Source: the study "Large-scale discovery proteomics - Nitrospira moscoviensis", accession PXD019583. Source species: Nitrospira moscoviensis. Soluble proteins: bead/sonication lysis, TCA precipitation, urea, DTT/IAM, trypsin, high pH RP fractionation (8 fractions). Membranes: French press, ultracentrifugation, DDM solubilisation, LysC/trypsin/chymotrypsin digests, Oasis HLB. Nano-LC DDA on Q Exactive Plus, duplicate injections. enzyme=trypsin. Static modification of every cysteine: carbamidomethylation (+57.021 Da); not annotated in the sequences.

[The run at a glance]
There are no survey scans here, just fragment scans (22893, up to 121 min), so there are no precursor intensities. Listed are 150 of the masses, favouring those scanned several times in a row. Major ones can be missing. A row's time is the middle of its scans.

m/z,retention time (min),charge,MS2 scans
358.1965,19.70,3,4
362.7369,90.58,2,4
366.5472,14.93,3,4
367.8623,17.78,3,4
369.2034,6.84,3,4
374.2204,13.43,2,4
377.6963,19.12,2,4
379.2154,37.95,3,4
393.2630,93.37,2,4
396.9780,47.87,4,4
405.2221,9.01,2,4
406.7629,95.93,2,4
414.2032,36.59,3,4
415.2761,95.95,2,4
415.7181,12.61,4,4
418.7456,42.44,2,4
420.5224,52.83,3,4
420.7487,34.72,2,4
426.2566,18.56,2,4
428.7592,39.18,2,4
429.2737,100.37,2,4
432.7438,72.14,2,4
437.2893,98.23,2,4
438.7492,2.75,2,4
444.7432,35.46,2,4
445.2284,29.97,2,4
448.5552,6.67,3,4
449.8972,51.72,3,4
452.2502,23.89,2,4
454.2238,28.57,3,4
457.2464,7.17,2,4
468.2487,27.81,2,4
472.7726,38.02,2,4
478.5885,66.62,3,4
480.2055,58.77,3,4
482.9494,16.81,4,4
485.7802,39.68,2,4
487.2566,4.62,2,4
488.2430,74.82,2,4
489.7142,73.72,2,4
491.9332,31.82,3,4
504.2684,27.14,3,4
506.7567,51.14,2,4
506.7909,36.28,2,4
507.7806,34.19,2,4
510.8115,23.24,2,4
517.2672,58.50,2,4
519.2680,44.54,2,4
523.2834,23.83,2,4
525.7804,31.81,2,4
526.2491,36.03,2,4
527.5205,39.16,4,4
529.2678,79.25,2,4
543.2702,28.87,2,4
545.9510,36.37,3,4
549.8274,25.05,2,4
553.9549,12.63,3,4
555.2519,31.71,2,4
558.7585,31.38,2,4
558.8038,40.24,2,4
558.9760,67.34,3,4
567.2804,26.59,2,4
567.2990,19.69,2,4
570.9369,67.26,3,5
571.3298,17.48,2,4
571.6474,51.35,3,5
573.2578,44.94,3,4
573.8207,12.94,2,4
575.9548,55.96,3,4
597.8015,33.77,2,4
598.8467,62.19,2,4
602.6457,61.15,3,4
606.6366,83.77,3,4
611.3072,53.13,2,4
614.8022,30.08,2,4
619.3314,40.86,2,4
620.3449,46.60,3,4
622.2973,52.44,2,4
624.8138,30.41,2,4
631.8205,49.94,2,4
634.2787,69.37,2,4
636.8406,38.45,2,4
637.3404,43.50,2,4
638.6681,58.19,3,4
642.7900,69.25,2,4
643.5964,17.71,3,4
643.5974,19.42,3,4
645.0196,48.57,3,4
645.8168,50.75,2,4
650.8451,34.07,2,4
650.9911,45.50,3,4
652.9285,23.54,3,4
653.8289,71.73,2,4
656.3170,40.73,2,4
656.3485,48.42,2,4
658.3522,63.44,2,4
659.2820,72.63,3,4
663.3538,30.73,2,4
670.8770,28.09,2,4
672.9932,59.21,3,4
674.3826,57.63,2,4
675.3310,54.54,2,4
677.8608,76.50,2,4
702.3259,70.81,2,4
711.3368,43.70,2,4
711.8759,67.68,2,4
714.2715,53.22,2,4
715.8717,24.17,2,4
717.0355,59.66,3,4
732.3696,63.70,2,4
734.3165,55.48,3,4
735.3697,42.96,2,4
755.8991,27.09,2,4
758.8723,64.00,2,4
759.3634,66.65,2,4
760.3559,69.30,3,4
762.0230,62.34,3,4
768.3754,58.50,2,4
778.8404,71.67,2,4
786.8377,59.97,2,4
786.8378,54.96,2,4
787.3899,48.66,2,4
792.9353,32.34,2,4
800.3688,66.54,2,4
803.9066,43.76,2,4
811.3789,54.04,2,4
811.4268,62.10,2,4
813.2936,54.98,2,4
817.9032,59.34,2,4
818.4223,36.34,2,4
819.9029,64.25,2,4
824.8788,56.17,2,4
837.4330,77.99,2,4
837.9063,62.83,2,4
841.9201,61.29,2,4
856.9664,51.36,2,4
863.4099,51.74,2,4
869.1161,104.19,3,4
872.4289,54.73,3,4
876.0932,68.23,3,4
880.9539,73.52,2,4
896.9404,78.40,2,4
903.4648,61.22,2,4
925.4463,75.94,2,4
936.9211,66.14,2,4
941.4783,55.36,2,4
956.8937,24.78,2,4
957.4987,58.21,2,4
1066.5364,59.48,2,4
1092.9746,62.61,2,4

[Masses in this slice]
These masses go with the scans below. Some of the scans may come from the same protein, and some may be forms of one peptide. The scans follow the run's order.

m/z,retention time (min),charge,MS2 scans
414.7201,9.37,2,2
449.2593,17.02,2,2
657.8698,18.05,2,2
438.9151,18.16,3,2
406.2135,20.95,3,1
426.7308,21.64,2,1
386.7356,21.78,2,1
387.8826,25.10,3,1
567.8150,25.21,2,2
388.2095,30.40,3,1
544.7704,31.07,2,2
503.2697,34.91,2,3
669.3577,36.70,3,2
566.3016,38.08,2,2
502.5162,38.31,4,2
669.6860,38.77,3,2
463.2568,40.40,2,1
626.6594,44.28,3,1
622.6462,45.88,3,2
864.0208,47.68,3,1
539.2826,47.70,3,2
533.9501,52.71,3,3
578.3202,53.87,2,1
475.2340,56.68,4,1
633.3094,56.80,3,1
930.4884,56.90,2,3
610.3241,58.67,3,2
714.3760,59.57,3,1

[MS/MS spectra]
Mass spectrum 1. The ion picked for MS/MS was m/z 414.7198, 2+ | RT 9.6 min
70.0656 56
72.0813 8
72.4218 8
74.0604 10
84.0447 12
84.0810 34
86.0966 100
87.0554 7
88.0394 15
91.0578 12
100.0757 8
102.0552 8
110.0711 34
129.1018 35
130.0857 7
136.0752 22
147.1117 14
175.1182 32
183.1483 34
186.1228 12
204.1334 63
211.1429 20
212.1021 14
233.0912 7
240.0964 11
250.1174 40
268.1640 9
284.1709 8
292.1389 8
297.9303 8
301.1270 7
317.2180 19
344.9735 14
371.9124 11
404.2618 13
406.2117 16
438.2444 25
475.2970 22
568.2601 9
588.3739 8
Best candidate: NYIPGHK (probable)
Annotation: y1+ = 147.1117 | y2+ = 284.1709 | y4+ = 438.2444 | y1-H2O+ = 129.1018 | y1-NH3+ = 130.0857 | a1+ = 87.0554 | a2+ = 250.1174 | prec-NH3++ = 406.2117 | internal IP-CO = 183.1483 | internal IP = 211.1429 | internal IPG = 268.1640 | internal PGH = 292.1389 | immonium P = 70.0656 | immonium K-NH3 = 84.0810 | immonium L/I = 86.0966 | immonium H = 110.0711 | immonium Y = 136.0752

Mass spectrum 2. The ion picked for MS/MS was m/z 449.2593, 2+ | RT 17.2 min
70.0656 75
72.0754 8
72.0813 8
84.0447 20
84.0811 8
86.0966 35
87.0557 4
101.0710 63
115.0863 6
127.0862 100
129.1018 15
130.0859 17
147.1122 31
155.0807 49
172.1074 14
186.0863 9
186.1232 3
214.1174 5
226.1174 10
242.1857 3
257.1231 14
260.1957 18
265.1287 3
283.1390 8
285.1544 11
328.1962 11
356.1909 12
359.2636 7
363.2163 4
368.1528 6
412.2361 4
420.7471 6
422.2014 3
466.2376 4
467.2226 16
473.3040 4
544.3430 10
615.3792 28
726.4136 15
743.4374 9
Best candidate: GPQAANVLK (confident)
Annotation: y1+ = 147.1122 | y2+ = 260.1957 | y3+ = 359.2636 | y4+ = 473.3040 | y5+ = 544.3430 | y6+ = 615.3792 | y7+ = 743.4374 | y8++ = 420.7471 | b2+ = 155.0807 | b3+ = 283.1390 | y1-H2O+ = 129.1018 | y1-NH3+ = 130.0859 | y2-H2O+ = 242.1857 | y7-NH3+ = 726.4136 | y8-NH3++ = 412.2361 | b3-H2O+ = 265.1287 | a2+ = 127.0862 | internal AN = 186.0863 | internal NV-CO = 186.1232 | internal NV = 214.1174 | internal PQ = 226.1174 | internal AAN = 257.1231 | internal ANV = 285.1544 | internal AANV = 356.1909 | immonium P = 70.0656 | immonium V = 72.0813 | immonium Q-NH3 = 84.0447 | immonium K-NH3 = 84.0811 | immonium L/I = 86.0966 | immonium N = 87.0557 | immonium Q = 101.0710

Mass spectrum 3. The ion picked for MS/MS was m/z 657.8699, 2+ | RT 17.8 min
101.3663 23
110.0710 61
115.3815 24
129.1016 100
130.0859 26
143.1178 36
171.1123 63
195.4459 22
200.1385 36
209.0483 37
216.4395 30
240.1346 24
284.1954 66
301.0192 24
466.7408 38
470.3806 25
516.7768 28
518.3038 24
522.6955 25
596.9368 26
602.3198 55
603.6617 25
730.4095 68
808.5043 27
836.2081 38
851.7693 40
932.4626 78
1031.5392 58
Best candidate: VAIVSDKPQTTR (probable)
Annotation: y5+ = 602.3198 | y6+ = 730.4095 | y8+ = 932.4626 | y8++ = 466.7408 | y9+ = 1031.5392 | b2+ = 171.1123 | b3+ = 284.1954 | a2+ = 143.1178

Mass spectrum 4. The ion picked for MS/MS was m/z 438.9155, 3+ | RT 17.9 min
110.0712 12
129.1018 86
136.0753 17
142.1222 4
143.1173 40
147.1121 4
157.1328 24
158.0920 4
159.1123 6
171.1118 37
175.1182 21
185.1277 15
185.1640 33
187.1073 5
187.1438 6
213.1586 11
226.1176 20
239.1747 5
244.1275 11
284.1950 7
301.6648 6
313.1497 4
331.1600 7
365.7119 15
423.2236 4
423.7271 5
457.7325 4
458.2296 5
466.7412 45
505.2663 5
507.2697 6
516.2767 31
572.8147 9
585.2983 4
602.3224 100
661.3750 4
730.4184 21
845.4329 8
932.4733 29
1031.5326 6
The same neutral mass as scan 3, at another charge and at about the same time. The peaks in common include scan 3's b2+, b3+, y5+, y6+, y8+, y8++ and y9+.
Best candidate: VAIVSDKPQTTR (confident)
Annotation: y1+ = 175.1182 | y4+ = 505.2663 | y5+ = 602.3224 | y5++ = 301.6648 | y6+ = 730.4184 | y6++ = 365.7119 | y7++ = 423.2236 | y8+ = 932.4733 | y8++ = 466.7412 | y9+ = 1031.5326 | y9++ = 516.2767 | y10++ = 572.8147 | b2+ = 171.1118 | b3+ = 284.1950 | y1-NH3+ = 158.0920 | y5-NH3+ = 585.2983 | y8-H2O++ = 457.7325 | y8-NH3++ = 458.2296 | y9-H2O++ = 507.2697 | a2+ = 143.1173 | internal AI-CO = 157.1328 | internal VS-CO = 159.1123 | internal AI = 185.1277 | internal IV-CO = 185.1640 | internal VS = 187.1073 | internal IV = 213.1586 | internal PQ = 226.1176 | internal DK = 244.1275 | internal SDK-H2O = 313.1497 | internal SDK = 331.1600 | y7++ 13C = 423.7271

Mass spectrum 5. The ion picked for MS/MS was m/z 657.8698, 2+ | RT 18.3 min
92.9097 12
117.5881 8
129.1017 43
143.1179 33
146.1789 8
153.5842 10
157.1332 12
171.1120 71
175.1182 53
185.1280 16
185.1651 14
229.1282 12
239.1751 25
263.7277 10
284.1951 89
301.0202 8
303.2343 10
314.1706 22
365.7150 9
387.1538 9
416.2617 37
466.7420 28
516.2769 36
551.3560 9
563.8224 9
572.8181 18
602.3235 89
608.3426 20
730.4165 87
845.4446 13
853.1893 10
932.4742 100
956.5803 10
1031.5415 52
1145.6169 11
The same precursor as scan 3 and at about the same time. Shared peaks include scan 3's b2+, b3+, y5+, y6+, y8+, y8++ and y9+.
Best candidate: VAIVSDKPQTTR (confident)
Annotation: y1+ = 175.1182 | y5+ = 602.3235 | y6+ = 730.4165 | y6++ = 365.7150 | y7+ = 845.4446 | y8+ = 932.4742 | y8++ = 466.7420 | y9+ = 1031.5415 | y9++ = 516.2769 | y10++ = 572.8181 | y11++ = 608.3426 | b2+ = 171.1120 | b3+ = 284.1951 | a2+ = 143.1179 | internal AI-CO = 157.1332 | internal AI = 185.1280

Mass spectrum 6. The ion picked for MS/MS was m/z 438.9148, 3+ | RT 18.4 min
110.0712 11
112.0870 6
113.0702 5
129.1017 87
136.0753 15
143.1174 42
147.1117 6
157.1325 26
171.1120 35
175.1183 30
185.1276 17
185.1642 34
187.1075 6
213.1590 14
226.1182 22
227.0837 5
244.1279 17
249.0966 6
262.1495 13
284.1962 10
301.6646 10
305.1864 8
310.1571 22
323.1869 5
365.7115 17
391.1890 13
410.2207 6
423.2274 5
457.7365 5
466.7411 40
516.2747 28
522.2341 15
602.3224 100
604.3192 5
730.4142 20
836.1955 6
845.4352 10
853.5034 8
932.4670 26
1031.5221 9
The same precursor as scan 4 and at about the same time. Shared peaks include that scan's y5+, y5++, y6+, y6++, y7++, y8+, y8++ and y9++.
Best candidate: VAIVSDKPQTTR (confident)
Annotation: y1+ = 175.1183 | y5+ = 602.3224 | y5++ = 301.6646 | y6+ = 730.4142 | y6++ = 365.7115 | y7+ = 845.4352 | y7++ = 423.2274 | y8+ = 932.4670 | y8++ = 466.7411 | y9++ = 516.2747 | b2+ = 171.1120 | b3+ = 284.1962 | y8-H2O++ = 457.7365 | a2+ = 143.1174 | internal AI-CO = 157.1325 | internal AI = 185.1276 | internal IV-CO = 185.1642 | internal VS = 187.1075 | internal IV = 213.1590 | internal PQ = 226.1182 | internal DK = 244.1279 | immonium R-NH3 = 112.0870

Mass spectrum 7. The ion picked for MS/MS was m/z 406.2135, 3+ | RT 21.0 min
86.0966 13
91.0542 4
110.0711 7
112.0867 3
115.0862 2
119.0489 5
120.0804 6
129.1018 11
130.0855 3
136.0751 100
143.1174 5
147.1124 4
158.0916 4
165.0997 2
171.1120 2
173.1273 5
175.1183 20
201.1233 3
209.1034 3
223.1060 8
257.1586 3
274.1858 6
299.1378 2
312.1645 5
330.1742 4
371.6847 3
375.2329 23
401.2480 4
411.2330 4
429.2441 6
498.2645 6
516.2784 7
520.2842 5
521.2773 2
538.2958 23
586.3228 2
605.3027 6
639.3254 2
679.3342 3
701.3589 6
Best candidate: KGGSVSYYTVR (confident)
Annotation: y1+ = 175.1183 | y2+ = 274.1858 | y3+ = 375.2329 | y4+ = 538.2958 | y5+ = 701.3589 | b4+ = 330.1742 | b5+ = 429.2441 | b6+ = 516.2784 | b7+ = 679.3342 | y1-NH3+ = 158.0916 | y2-NH3+ = 257.1586 | y4-H2O+ = 520.2842 | b4-H2O+ = 312.1645 | b5-H2O+ = 411.2330 | b6-H2O+ = 498.2645 | a5+ = 401.2480 | internal TV-CO = 173.1273 | internal TV = 201.1233 | immonium R-NH3 = 112.0867 | immonium Y = 136.0751

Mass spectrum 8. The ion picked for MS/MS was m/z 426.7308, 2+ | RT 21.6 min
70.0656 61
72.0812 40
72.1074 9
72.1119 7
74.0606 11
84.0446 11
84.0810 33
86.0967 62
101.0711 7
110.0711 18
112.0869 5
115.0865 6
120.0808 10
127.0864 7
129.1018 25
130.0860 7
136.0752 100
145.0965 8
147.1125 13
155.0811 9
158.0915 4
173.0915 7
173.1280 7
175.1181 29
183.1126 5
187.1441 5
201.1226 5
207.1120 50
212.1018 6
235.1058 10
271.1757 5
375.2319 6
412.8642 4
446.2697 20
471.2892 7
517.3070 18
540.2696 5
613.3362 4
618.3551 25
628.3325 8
Best candidate: AYTAASLR (confident)
Annotation: y1+ = 175.1181 | y3+ = 375.2319 | y4+ = 446.2697 | y5+ = 517.3070 | y6+ = 618.3551 | b2+ = 235.1058 | y1-NH3+ = 158.0915 | y2-NH3+ = 271.1757 | a2+ = 207.1120 | internal TA-CO = 145.0965 | internal TA-H2O = 155.0811 | internal TA = 173.0915 | internal SL-CO = 173.1280 | internal SL-H2O = 183.1126 | internal SL = 201.1226 | immonium T = 74.0606 | immonium L/I = 86.0967 | immonium R-NH3 = 112.0869 | immonium Y = 136.0752

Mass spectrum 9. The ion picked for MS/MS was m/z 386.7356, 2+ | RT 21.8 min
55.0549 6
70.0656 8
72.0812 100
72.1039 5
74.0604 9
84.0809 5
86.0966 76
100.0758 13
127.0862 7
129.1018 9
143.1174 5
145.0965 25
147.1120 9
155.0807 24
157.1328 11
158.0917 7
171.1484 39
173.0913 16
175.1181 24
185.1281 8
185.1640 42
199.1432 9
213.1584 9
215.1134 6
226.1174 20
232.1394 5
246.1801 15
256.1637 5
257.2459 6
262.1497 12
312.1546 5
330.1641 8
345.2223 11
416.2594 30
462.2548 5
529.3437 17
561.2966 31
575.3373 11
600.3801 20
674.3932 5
Best candidate: IKDALGR (possible); KVEAIGR (unlikely)
Another sequence also explains some of the peaks.
Annotation under the best match: y1+ = 175.1181 | y2+ = 232.1394 | y3+ = 345.2223 | y4+ = 416.2594 | y1-NH3+ = 158.0917 | y2-NH3+ = 215.1134 | immonium K-NH3 = 84.0809 | immonium L/I = 86.0966

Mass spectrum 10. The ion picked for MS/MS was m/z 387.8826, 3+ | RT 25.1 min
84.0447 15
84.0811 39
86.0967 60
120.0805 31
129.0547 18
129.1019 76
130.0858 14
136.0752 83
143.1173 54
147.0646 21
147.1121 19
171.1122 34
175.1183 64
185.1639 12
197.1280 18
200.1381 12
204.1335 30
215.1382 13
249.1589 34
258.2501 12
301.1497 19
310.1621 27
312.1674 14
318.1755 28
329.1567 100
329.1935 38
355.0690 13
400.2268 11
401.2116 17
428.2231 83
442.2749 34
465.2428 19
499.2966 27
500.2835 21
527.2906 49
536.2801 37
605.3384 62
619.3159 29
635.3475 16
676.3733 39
Best candidate: RGDVVVAFNGK (confident)
Annotation: y1+ = 147.1121 | y2+ = 204.1335 | y3+ = 318.1755 | y4+ = 465.2428 | y5+ = 536.2801 | y6+ = 635.3475 | b3+ = 329.1567 | b4+ = 428.2231 | b5+ = 527.2906 | y1-H2O+ = 129.1019 | y1-NH3+ = 130.0858 | y3-NH3+ = 301.1497 | a4+ = 400.2268 | a5+ = 499.2966 | immonium K-NH3 = 84.0811 | immonium F = 120.0805
Probably co-isolated: VAYLGPR (2+, m/z 388.23): b2+ = 171.1122 | y1+ = 175.1183 | y3+ = 329.1935 | y4+ = 442.2749 | y5+ = 605.3384 | y6+ = 676.3733

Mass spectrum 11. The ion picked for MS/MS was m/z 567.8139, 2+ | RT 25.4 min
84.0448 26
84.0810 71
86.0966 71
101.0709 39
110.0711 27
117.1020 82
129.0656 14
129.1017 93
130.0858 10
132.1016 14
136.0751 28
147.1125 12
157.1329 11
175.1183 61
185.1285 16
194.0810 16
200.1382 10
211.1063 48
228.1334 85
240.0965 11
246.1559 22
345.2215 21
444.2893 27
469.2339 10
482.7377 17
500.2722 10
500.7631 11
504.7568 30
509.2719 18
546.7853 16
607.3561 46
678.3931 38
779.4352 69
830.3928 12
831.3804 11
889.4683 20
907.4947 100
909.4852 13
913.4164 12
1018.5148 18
Best candidate: VQQTAYVVAR (confident)
Annotation: y1+ = 175.1183 | y2+ = 246.1559 | y3+ = 345.2215 | y4+ = 444.2893 | y5+ = 607.3561 | y6+ = 678.3931 | y7+ = 779.4352 | y8+ = 907.4947 | b2+ = 228.1334 | b8+ = 889.4683 | y9-NH3+ = 1018.5148 | y9-H2O++ = 509.2719 | b2-NH3+ = 211.1063 | a2+ = 200.1382 | immonium Q-NH3 = 84.0448 | immonium Q = 101.0709 | immonium Y = 136.0751

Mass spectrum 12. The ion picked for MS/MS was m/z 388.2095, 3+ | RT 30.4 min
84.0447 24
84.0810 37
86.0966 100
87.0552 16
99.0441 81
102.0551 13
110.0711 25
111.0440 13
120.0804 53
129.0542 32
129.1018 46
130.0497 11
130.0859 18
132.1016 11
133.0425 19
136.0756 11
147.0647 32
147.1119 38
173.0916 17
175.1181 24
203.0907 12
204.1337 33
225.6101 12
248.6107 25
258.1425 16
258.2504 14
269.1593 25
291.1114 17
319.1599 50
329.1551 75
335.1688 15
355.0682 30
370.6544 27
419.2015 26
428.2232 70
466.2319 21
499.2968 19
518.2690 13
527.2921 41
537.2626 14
Against scan 10, the neutral mass is about 0.98 Da heavier. Recurring here: that scan's b3+, b4+, b5+, y1+ and y2+. Moved by the same mass: scan 10's y3+ to 319.1599, y4+ to 466.2319, y5+ to 537.2626.
Best candidate: RGDVVVAFN[Deamidated]GK (confident)
Annotation: y1+ = 147.1119 | y2+ = 204.1337 | y3+ = 319.1599 | y4+ = 466.2319 | y5+ = 537.2626 | b3+ = 329.1551 | b4+ = 428.2232 | b5+ = 527.2921 | y1-H2O+ = 129.1018 | y1-NH3+ = 130.0859 | a5+ = 499.2968 | immonium K-NH3 = 84.0810 | immonium F = 120.0804

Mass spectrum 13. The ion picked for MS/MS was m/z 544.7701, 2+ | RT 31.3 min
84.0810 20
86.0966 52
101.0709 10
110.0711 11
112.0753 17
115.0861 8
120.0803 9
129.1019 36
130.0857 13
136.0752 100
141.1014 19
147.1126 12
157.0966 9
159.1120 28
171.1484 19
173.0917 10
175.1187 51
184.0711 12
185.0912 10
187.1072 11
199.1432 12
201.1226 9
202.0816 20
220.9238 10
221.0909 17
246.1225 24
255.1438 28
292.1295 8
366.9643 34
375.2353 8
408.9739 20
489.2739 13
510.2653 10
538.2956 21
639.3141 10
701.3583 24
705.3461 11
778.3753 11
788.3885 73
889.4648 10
Compared with scan 7, the neutral mass is about 128.09 Da lighter. Recurring here: that scan's y1+, y3+, y4+ and y5+. Shifted by that mass: scan 7's b4+ to 202.0816 (b3+ here).
Best candidate: GGSVSYYTVR (confident)
Annotation: y1+ = 175.1187 | y3+ = 375.2353 | y4+ = 538.2956 | y5+ = 701.3583 | y6+ = 788.3885 | b3+ = 202.0816 | b3-H2O+ = 184.0711 | immonium Y = 136.0752

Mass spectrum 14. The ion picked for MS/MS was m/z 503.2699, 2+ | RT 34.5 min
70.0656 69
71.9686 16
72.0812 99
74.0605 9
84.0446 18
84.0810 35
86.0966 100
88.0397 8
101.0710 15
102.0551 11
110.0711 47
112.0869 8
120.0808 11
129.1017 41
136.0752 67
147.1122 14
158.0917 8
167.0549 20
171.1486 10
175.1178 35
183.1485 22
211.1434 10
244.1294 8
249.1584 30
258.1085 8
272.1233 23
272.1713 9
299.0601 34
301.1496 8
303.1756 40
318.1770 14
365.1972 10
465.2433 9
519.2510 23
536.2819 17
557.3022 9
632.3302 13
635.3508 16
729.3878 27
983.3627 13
Compared with scan 10, the neutral mass is about 156.10 Da lighter. The peaks in common include that scan's y1+, y3+, y4+, y5+ and y6+. Moved by the same mass: scan 10's b4+ to 272.1233 (b3+ here).
Best candidate: GDVVVAFNGK (confident)
Annotation: y1+ = 147.1122 | y3+ = 318.1770 | y4+ = 465.2433 | y5+ = 536.2819 | y6+ = 635.3508 | b3+ = 272.1233 | y1-H2O+ = 129.1017 | y3-NH3+ = 301.1496 | y5-NH3+ = 519.2510 | a3+ = 244.1294 | immonium V = 72.0812 | immonium K-NH3 = 84.0810 | immonium D = 88.0397 | immonium F = 120.0808

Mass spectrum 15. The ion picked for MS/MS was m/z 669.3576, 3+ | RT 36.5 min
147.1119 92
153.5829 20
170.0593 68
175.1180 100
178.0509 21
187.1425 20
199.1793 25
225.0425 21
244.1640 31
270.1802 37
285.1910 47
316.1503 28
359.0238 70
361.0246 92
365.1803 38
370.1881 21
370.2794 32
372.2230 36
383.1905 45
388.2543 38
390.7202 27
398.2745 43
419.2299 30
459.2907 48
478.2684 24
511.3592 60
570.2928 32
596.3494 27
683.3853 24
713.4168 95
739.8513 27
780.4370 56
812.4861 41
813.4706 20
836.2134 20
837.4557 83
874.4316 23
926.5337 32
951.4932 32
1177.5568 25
Best candidate: KGVLISDVNENGPSHAAGIK (confident)
Annotation: y1+ = 147.1119 | y4+ = 388.2543 | y5+ = 459.2907 | y6+ = 596.3494 | y7+ = 683.3853 | y8+ = 780.4370 | y8++ = 390.7202 | y9+ = 837.4557 | y9++ = 419.2299 | y10+ = 951.4932 | b3+ = 285.1910 | b4+ = 398.2745 | b5+ = 511.3592 | b7+ = 713.4168 | b8+ = 812.4861 | b9+ = 926.5337 | y12-NH3+ = 1177.5568 | y15-NH3++ = 739.8513 | a4+ = 370.2794 | internal GVL = 270.1802 | internal ISD = 316.1503

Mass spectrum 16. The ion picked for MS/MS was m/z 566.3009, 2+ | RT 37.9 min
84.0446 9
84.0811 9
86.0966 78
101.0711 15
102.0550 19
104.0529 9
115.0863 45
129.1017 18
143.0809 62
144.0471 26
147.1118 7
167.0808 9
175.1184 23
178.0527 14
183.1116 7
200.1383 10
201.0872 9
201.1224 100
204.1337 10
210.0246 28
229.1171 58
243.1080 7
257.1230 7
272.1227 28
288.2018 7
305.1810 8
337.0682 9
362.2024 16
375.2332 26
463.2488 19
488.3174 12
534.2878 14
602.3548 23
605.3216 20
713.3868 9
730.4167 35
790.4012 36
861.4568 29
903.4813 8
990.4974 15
Best candidate: DLLGQAATGTGK (confident)
Annotation: y1+ = 147.1118 | y2+ = 204.1337 | y3+ = 305.1810 | y4+ = 362.2024 | y5+ = 463.2488 | y6+ = 534.2878 | y7+ = 605.3216 | y9+ = 790.4012 | y10+ = 903.4813 | b2+ = 229.1171 | y1-H2O+ = 129.1017 | a2+ = 201.1224 | internal GQA = 257.1230 | immonium Q-NH3 = 84.0446 | immonium K-NH3 = 84.0811 | immonium L/I = 86.0966 | immonium Q = 101.0711
Probably co-isolated: AAEMQNLSLR (2+, m/z 566.79): b2+ = 143.0809 | y1+ = 175.1184 | b3+ = 272.1227 | y2+ = 288.2018 | y3+ = 375.2332 | y4+ = 488.3174 | y5+ = 602.3548 | y6+ = 730.4167 | y7+ = 861.4568 | y8+ = 990.4974

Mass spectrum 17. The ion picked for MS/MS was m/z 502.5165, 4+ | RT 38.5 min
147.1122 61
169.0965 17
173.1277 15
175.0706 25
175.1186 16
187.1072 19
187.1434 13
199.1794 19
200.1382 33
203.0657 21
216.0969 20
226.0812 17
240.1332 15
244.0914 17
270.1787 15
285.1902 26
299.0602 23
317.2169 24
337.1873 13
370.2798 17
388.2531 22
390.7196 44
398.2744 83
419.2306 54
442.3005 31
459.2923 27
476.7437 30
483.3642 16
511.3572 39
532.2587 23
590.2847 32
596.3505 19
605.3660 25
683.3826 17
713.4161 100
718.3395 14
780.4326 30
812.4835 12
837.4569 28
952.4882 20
Compared with scan 15, this peptide measures about 0.99 Da heavier. Recurring here: scan 15's y4+, y5+, y6+, y7+, y8+, y8++, y9+ and y9++. Shifted by that mass: that scan's y10+ to 952.4882.
Best candidate: KGVLISDVNEN[Deamidated]GPSHAAGIK (confident)
Annotation: y1+ = 147.1122 | y3+ = 317.2169 | y4+ = 388.2531 | y5+ = 459.2923 | y6+ = 596.3505 | y7+ = 683.3826 | y8+ = 780.4326 | y8++ = 390.7196 | y9+ = 837.4569 | y9++ = 419.2306 | y10+ = 952.4882 | y10++ = 476.7437 | b3+ = 285.1902 | b4+ = 398.2744 | b5+ = 511.3572 | b7+ = 713.4161 | b8+ = 812.4835 | y11-H2O++ = 532.2587 | b2-NH3+ = 169.0965 | a4+ = 370.2798 | a5+ = 483.3642 | internal SD-CO = 175.0706 | internal SD = 203.0657 | internal NE-CO = 216.0969 | internal NE-H2O = 226.0812 | internal NE = 244.0914 | internal GVL = 270.1787

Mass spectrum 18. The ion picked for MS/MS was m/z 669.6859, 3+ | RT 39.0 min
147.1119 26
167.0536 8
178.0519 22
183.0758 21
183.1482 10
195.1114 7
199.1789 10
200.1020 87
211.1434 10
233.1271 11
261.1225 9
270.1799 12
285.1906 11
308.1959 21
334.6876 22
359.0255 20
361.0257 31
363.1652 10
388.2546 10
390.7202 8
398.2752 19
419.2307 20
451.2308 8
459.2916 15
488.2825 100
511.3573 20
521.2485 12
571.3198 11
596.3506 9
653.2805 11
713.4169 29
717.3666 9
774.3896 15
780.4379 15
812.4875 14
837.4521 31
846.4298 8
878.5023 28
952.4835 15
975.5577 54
Same neutral mass as scan 17, at another charge and at about the same time. Shared peaks include that scan's y4+, y5+, y6+, y8+, y8++, y9+, y9++ and y10+.
Best candidate: KGVLISDVNEN[Deamidated]GPSHAAGIK (confident)
Annotation: y1+ = 147.1119 | y4+ = 388.2546 | y5+ = 459.2916 | y6+ = 596.3506 | y8+ = 780.4379 | y8++ = 390.7202 | y9+ = 837.4521 | y9++ = 419.2307 | y10+ = 952.4835 | b3+ = 285.1906 | b4+ = 398.2752 | b5+ = 511.3573 | b7+ = 713.4169 | b8+ = 812.4875 | internal AAG = 200.1020 | internal GVL = 270.1799 | internal PSHAAG = 521.2485

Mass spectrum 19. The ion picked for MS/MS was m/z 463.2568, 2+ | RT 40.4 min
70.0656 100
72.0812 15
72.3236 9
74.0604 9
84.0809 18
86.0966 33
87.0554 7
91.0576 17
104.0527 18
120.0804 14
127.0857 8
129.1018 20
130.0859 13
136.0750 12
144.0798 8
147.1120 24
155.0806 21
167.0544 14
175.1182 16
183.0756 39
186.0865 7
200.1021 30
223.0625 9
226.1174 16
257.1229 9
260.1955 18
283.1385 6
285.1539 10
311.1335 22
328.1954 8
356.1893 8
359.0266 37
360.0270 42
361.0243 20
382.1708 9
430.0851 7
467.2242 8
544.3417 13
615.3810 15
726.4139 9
Compared with scan 2, the neutral mass is about 28.00 Da heavier. Shared peaks include that scan's y1+, y2+, y5+ and y6+. Shifted by that mass: scan 2's b2+ to 183.0756, b3+ to 311.1335.
Best candidate: [Formyl]-GPQAANVLK (probable)
Annotation: y1+ = 147.1120 | y2+ = 260.1955 | y5+ = 544.3417 | y6+ = 615.3810 | b2+ = 183.0756 | b3+ = 311.1335 | b4+ = 382.1708 | y1-H2O+ = 129.1018 | y1-NH3+ = 130.0859 | y7-NH3+ = 726.4139 | a2+ = 155.0806 | a3+ = 283.1385 | internal AN = 186.0865 | internal QA = 200.1021 | internal PQ = 226.1174 | internal AAN = 257.1229 | internal ANV = 285.1539 | internal AANV = 356.1893 | immonium P = 70.0656 | immonium V = 72.0812 | immonium K-NH3 = 84.0809 | immonium L/I = 86.0966 | immonium N = 87.0554

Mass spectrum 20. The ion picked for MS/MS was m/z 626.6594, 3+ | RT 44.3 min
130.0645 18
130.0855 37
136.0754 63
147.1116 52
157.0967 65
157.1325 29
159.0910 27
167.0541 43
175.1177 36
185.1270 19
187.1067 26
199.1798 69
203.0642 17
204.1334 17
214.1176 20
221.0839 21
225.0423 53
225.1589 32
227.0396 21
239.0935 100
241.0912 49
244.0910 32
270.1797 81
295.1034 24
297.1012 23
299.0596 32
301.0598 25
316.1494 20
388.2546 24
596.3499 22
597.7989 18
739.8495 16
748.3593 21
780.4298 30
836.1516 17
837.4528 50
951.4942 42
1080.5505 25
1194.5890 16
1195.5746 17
Relative to scan 15, this peptide measures about 128.09 Da lighter. Recurring here: that scan's y1+, y4+, y6+, y8+, y9+ and y10+. Shifted by that mass: scan 15's b3+ to 157.0967 (b2+ here), b4+ to 270.1797 (b3+ here).
Best candidate: GVLISDVNENGPSHAAGIK (confident)
Annotation: y1+ = 147.1116 | y4+ = 388.2546 | y6+ = 596.3499 | y8+ = 780.4298 | y9+ = 837.4528 | y10+ = 951.4942 | y11+ = 1080.5505 | y12+ = 1194.5890 | y12++ = 597.7989 | y15++ = 748.3593 | b2+ = 157.0967 | b3+ = 270.1797 | b12+ = 1195.5746 | y1-NH3+ = 130.0855 | y15-NH3++ = 739.8495 | internal ISD = 316.1494

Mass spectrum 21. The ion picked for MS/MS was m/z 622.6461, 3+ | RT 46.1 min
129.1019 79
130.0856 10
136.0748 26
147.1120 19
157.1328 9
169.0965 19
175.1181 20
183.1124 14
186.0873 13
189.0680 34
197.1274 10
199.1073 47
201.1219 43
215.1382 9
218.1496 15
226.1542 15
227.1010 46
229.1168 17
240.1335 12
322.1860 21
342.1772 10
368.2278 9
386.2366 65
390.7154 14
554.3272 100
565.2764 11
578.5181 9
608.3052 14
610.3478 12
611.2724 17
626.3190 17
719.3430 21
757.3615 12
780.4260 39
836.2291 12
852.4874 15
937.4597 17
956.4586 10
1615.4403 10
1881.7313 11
Best candidate: DLTPKDTPSMPEPAPAAK (probable)
Annotation: y1+ = 147.1120 | y2+ = 218.1496 | y4+ = 386.2366 | y6+ = 554.3272 | y8+ = 780.4260 | y8++ = 390.7154 | b2+ = 229.1168 | y1-H2O+ = 129.1019 | y1-NH3+ = 130.0856 | y4-H2O+ = 368.2278 | b9-H2O+ = 937.4597 | a2+ = 201.1219 | internal APA = 240.1335

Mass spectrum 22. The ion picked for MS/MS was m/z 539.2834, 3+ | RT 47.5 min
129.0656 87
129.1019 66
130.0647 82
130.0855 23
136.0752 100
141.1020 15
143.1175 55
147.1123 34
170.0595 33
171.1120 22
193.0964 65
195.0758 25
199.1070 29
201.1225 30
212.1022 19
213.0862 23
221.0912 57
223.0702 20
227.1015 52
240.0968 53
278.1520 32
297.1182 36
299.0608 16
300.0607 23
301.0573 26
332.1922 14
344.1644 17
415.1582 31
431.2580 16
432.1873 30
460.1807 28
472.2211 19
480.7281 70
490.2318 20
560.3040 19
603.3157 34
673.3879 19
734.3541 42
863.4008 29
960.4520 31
Best candidate: M[Oxidation]NKLPDDIIEVGQK (probable)
Annotation: y1+ = 147.1123 | y3+ = 332.1922 | y4+ = 431.2580 | y5+ = 560.3040 | y6+ = 673.3879 | y1-H2O+ = 129.1019 | y1-NH3+ = 130.0855

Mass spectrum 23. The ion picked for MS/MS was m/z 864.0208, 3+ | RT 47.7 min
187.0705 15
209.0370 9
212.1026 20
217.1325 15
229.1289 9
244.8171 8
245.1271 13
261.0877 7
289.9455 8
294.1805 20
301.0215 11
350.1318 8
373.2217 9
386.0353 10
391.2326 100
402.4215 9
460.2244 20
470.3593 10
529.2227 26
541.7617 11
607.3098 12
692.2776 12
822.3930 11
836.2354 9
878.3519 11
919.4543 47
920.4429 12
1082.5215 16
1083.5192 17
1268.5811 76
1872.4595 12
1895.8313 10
Best candidate: no confident match

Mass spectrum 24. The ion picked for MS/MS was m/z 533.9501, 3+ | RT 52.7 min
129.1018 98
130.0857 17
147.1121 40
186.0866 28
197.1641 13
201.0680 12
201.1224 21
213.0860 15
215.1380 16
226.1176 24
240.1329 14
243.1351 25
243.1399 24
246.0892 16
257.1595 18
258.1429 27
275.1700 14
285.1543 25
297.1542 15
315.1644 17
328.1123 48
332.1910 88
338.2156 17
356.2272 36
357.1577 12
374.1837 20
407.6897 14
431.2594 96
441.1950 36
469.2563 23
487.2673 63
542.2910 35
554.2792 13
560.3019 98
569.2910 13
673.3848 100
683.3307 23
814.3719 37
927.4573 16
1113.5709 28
Compared with scan 22, this peptide measures about 16.00 Da lighter. The peaks in common include that scan's y1+, y3+, y4+, y5+ and y6+.
Best candidate: MNKLPDDIIEVGQK (confident)
Annotation: y1+ = 147.1121 | y2+ = 275.1700 | y3+ = 332.1910 | y4+ = 431.2594 | y5+ = 560.3019 | y6+ = 673.3848 | y10+ = 1113.5709 | b2+ = 246.0892 | b3+ = 374.1837 | b4+ = 487.2673 | b7+ = 814.3719 | b7++ = 407.6897 | b8+ = 927.4573 | y1-H2O+ = 129.1018 | y1-NH3+ = 130.0857 | y2-H2O+ = 257.1595 | y2-NH3+ = 258.1429 | y3-NH3+ = 315.1644 | y5-H2O+ = 542.2910 | b3-NH3+ = 357.1577 | b4-H2O+ = 469.2563 | internal GQ = 186.0866 | internal PD = 213.0860 | internal IE-CO = 215.1380 | internal IE = 243.1351 | internal VGQ = 285.1543 | internal PDD = 328.1123 | internal NKL = 356.2272 | internal LPDD = 441.1950 | internal PDDII = 554.2792

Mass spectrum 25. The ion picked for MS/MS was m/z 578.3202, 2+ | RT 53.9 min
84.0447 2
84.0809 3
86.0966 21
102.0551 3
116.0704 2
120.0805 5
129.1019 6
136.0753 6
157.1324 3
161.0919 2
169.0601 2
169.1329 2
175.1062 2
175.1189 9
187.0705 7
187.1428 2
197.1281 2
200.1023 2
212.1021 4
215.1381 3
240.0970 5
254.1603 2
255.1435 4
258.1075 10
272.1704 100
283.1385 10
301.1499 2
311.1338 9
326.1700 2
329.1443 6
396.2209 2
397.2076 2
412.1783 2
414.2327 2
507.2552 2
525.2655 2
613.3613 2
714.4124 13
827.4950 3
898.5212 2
Best candidate: EGAAITILDPR (confident)
Annotation: y1+ = 175.1189 | y2+ = 272.1704 | y5+ = 613.3613 | y6+ = 714.4124 | y7+ = 827.4950 | b2+ = 187.0705 | b3+ = 258.1075 | b4+ = 329.1443 | y2-H2O+ = 254.1603 | y2-NH3+ = 255.1435 | b2-H2O+ = 169.0601 | b3-H2O+ = 240.0970 | b4-H2O+ = 311.1338 | b6-H2O+ = 525.2655 | a1+ = 102.0551 | a4+ = 301.1499 | internal IT-CO = 187.1428 | internal IT-H2O = 197.1281 | internal GAA = 200.1023 | internal IT = 215.1381 | internal LDP = 326.1700 | immonium E-H2O = 84.0447 | immonium L/I = 86.0966

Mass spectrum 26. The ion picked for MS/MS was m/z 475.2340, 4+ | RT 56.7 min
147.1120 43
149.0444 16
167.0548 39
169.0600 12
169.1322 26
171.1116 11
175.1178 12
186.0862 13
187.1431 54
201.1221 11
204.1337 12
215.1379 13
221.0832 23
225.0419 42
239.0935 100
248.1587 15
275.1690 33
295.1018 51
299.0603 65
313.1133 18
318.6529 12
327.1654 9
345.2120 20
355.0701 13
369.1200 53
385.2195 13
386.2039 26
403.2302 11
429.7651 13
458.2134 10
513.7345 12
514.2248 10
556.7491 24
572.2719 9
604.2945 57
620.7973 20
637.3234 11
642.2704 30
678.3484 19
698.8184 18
Best candidate: TLKEGEPVEFDIVQGAK and a calcium ion in place of two protons (+37.947 Da), position not fixed by the fragments (probable)
Annotation: y1+ = 147.1120 | y3+ = 275.1690 | y4+ = 403.2302 | y8++ = 458.2134 | y10++ = 572.2719 | y11++ = 620.7973 | b2+ = 215.1379 | b11++ = 642.2704 | b12++ = 698.8184 | y2-NH3+ = 201.1221 | y4-H2O+ = 385.2195 | y4-NH3+ = 386.2039 | y9-H2O++ = 513.7345 | y9-NH3++ = 514.2248 | a2+ = 187.1431

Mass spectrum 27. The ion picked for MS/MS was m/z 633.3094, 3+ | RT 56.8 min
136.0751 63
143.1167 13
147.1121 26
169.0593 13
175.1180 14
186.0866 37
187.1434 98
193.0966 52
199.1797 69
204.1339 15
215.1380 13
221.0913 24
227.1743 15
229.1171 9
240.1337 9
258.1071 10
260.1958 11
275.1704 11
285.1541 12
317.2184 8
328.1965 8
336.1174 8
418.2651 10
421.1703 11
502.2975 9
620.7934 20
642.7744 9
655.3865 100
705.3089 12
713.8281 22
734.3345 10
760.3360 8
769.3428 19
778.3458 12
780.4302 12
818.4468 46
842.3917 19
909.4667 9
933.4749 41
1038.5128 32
Best candidate: TLKEGEPVEFDIVQGAK with a calcium ion in place of two protons (+37.947 Da) (unlocalised) (possible)
Annotation: y1+ = 147.1121 | y3+ = 275.1704 | y5+ = 502.2975 | y11++ = 620.7934 | y13++ = 713.8281 | y14++ = 778.3458 | y15++ = 842.3917 | b2+ = 215.1380 | y13-NH3++ = 705.3089 | y14-H2O++ = 769.3428 | a2+ = 187.1434 | internal VQG = 285.1541

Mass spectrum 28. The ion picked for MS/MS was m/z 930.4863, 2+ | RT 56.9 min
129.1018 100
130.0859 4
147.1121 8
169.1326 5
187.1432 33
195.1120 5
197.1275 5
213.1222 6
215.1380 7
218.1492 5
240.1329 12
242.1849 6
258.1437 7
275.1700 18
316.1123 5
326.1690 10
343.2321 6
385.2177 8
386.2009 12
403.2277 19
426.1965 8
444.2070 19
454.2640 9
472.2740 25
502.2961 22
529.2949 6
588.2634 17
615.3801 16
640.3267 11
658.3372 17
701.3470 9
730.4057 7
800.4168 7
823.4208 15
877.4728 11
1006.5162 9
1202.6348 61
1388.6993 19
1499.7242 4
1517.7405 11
Against scan 26, this peptide measures about 37.95 Da lighter. The peaks in common include scan 26's b2+, y1+, y3+ and y4+.
Best candidate: TLKEGEPVEFDIVQGAK (confident)
Annotation: y1+ = 147.1121 | y2+ = 218.1492 | y3+ = 275.1700 | y4+ = 403.2277 | y5+ = 502.2961 | y6+ = 615.3801 | y7+ = 730.4057 | y8+ = 877.4728 | y9+ = 1006.5162 | y11+ = 1202.6348 | y13+ = 1388.6993 | y14+ = 1517.7405 | y15++ = 823.4208 | b2+ = 215.1380 | b3+ = 343.2321 | b4+ = 472.2740 | b5+ = 529.2949 | b6+ = 658.3372 | y1-H2O+ = 129.1018 | y1-NH3+ = 130.0859 | y3-NH3+ = 258.1437 | y4-H2O+ = 385.2177 | y4-NH3+ = 386.2009 | y14-H2O+ = 1499.7242 | b2-H2O+ = 197.1275 | b4-H2O+ = 454.2640 | b6-H2O+ = 640.3267 | a2+ = 187.1432 | internal LK = 242.1849 | internal EGE = 316.1123 | internal EPV = 326.1690 | internal KEGE = 444.2070 | internal PVEFD = 588.2634 | internal PVEFDI = 701.3470

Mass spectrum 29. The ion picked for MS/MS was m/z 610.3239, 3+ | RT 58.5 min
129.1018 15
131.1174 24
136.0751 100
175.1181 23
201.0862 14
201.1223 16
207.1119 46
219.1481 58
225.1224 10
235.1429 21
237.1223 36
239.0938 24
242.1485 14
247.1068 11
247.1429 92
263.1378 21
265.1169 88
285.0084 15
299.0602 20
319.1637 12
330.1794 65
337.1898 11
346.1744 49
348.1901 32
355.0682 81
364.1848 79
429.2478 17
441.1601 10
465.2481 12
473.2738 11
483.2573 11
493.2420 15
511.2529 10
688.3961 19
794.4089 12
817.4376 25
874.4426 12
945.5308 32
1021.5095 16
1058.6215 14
Best candidate: LQEEAEAIKESALLER (probable)
Annotation: y1+ = 175.1181 | y6+ = 688.3961 | y7+ = 817.4376 | y8+ = 945.5308 | y8++ = 473.2738 | y9+ = 1058.6215 | y14++ = 794.4089 | b2+ = 242.1485 | b2-NH3+ = 225.1224

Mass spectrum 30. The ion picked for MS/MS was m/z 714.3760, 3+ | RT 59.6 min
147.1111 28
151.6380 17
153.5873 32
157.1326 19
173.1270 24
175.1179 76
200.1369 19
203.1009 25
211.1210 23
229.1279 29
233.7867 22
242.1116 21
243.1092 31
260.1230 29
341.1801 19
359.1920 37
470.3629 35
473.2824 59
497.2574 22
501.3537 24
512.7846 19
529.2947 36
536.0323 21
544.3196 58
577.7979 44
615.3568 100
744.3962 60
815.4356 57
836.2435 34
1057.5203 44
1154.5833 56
Best candidate: TTGVVITSVEPGGQAEAAGLQR (confident)
Annotation: y1+ = 175.1179 | y4+ = 473.2824 | y5+ = 544.3196 | y6+ = 615.3568 | y7+ = 744.3962 | y8+ = 815.4356 | y12+ = 1154.5833 | y12++ = 577.7979 | b2+ = 203.1009 | b3+ = 260.1230 | b4+ = 359.1920 | b3-H2O+ = 242.1116 | b4-H2O+ = 341.1801 | internal GGQ = 243.1092

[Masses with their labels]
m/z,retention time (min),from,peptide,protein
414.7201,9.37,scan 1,NYIPGHK,Putative 2-oxoglutarate-Fe(II) oxygenase superfamily (A0A0K2G7K3)
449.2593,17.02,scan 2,GPQAANVLK,cspE
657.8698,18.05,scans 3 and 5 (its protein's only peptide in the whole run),VAIVSDKPQTTR,era (rests on one peptide)
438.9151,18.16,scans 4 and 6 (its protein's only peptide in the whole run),VAIVSDKPQTTR,era (rests on one peptide)
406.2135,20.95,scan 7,KGGSVSYYTVR,Putative 2-oxoglutarate-Fe(II) oxygenase superfamily (A0A0K2G7K3)
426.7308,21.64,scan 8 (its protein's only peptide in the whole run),AYTAASLR,Heme-binding protein (A0A0K2G927) (rests on one peptide)
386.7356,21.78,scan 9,IKDALGR (uncertain),-
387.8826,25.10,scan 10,RGDVVVAFNGK,htrA
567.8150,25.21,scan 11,VQQTAYVVAR,deaD
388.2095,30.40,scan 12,RGDVVVAFN[Deamidated]GK,htrA
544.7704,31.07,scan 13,GGSVSYYTVR,Putative 2-oxoglutarate-Fe(II) oxygenase superfamily (A0A0K2G7K3)
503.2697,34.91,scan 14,GDVVVAFNGK,htrA
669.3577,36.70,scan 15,KGVLISDVNENGPSHAAGIK,htrA
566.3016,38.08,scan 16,DLLGQAATGTGK,deaD
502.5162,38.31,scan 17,KGVLISDVNEN[Deamidated]GPSHAAGIK,htrA
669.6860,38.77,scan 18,KGVLISDVNEN[Deamidated]GPSHAAGIK,htrA
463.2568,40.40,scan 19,[Formyl]-GPQAANVLK,cspE
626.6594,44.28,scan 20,GVLISDVNENGPSHAAGIK,htrA
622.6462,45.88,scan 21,DLTPKDTPSMPEPAPAAK,LysM domain-containing protein (A0A0K2GCW8)
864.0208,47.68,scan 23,unlabelled,-
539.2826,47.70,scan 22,M[Oxidation]NKLPDDIIEVGQK,LysM domain-containing protein (A0A0K2GCW8)
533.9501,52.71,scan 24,MNKLPDDIIEVGQK,LysM domain-containing protein (A0A0K2GCW8)
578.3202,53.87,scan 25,EGAAITILDPR,deaD
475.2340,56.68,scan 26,TLKEGEPVEFDIVQGAK + a calcium ion in place of two protons (+37.947 Da) (site open),cspE
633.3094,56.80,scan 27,"TLKEGEPVEFDIVQGAK plus a calcium ion in place of two protons (+37.947 Da), site not determined (only a guess)","cspE, if the peptide is right"
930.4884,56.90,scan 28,TLKEGEPVEFDIVQGAK,cspE
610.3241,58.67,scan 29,LQEEAEAIKESALLER,LysM domain-containing protein (A0A0K2GCW8)
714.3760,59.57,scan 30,TTGVVITSVEPGGQAEAAGLQR,htrA

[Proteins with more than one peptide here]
- Scans 1, 7 and 13: 3 peptides of Putative 2-oxoglutarate-Fe(II) oxygenase superfamily (NITMOv2_0492, A0A0K2G7K3). These scans cover residues 65-82 of its 252 residues.
- Scans 2, 19, 26 and 28: 2 peptides of DNA-binding transcriptional repressor (cspE, A0A0K2GBE9). These scans cover residues 41-66 of its 72 residues. Scan 27 may belong here too.
- Scans 10, 12, 14, 15, 17, 18, 20 and 30: 5 peptides of Putative periplasmic serine endoprotease DegP-like (htrA, A0A0K2GGK4). These scans cover residues 313-343 and 434-455 of its 504 residues.
- Scans 11, 16 and 25: 3 peptides of DEAD-box ATP-dependent RNA helicase RhpA (deaD, A0A0K2GCU7). These scans cover residues 58-69, 236-245 and 358-368 of its 576 residues.
- Scans 21, 22, 24 and 29: 3 peptides of LysM domain-containing protein (NITMOv2_2298, A0A0K2GCW8). These scans cover residues 98-113, 151-168 and 199-212 of its 218 residues.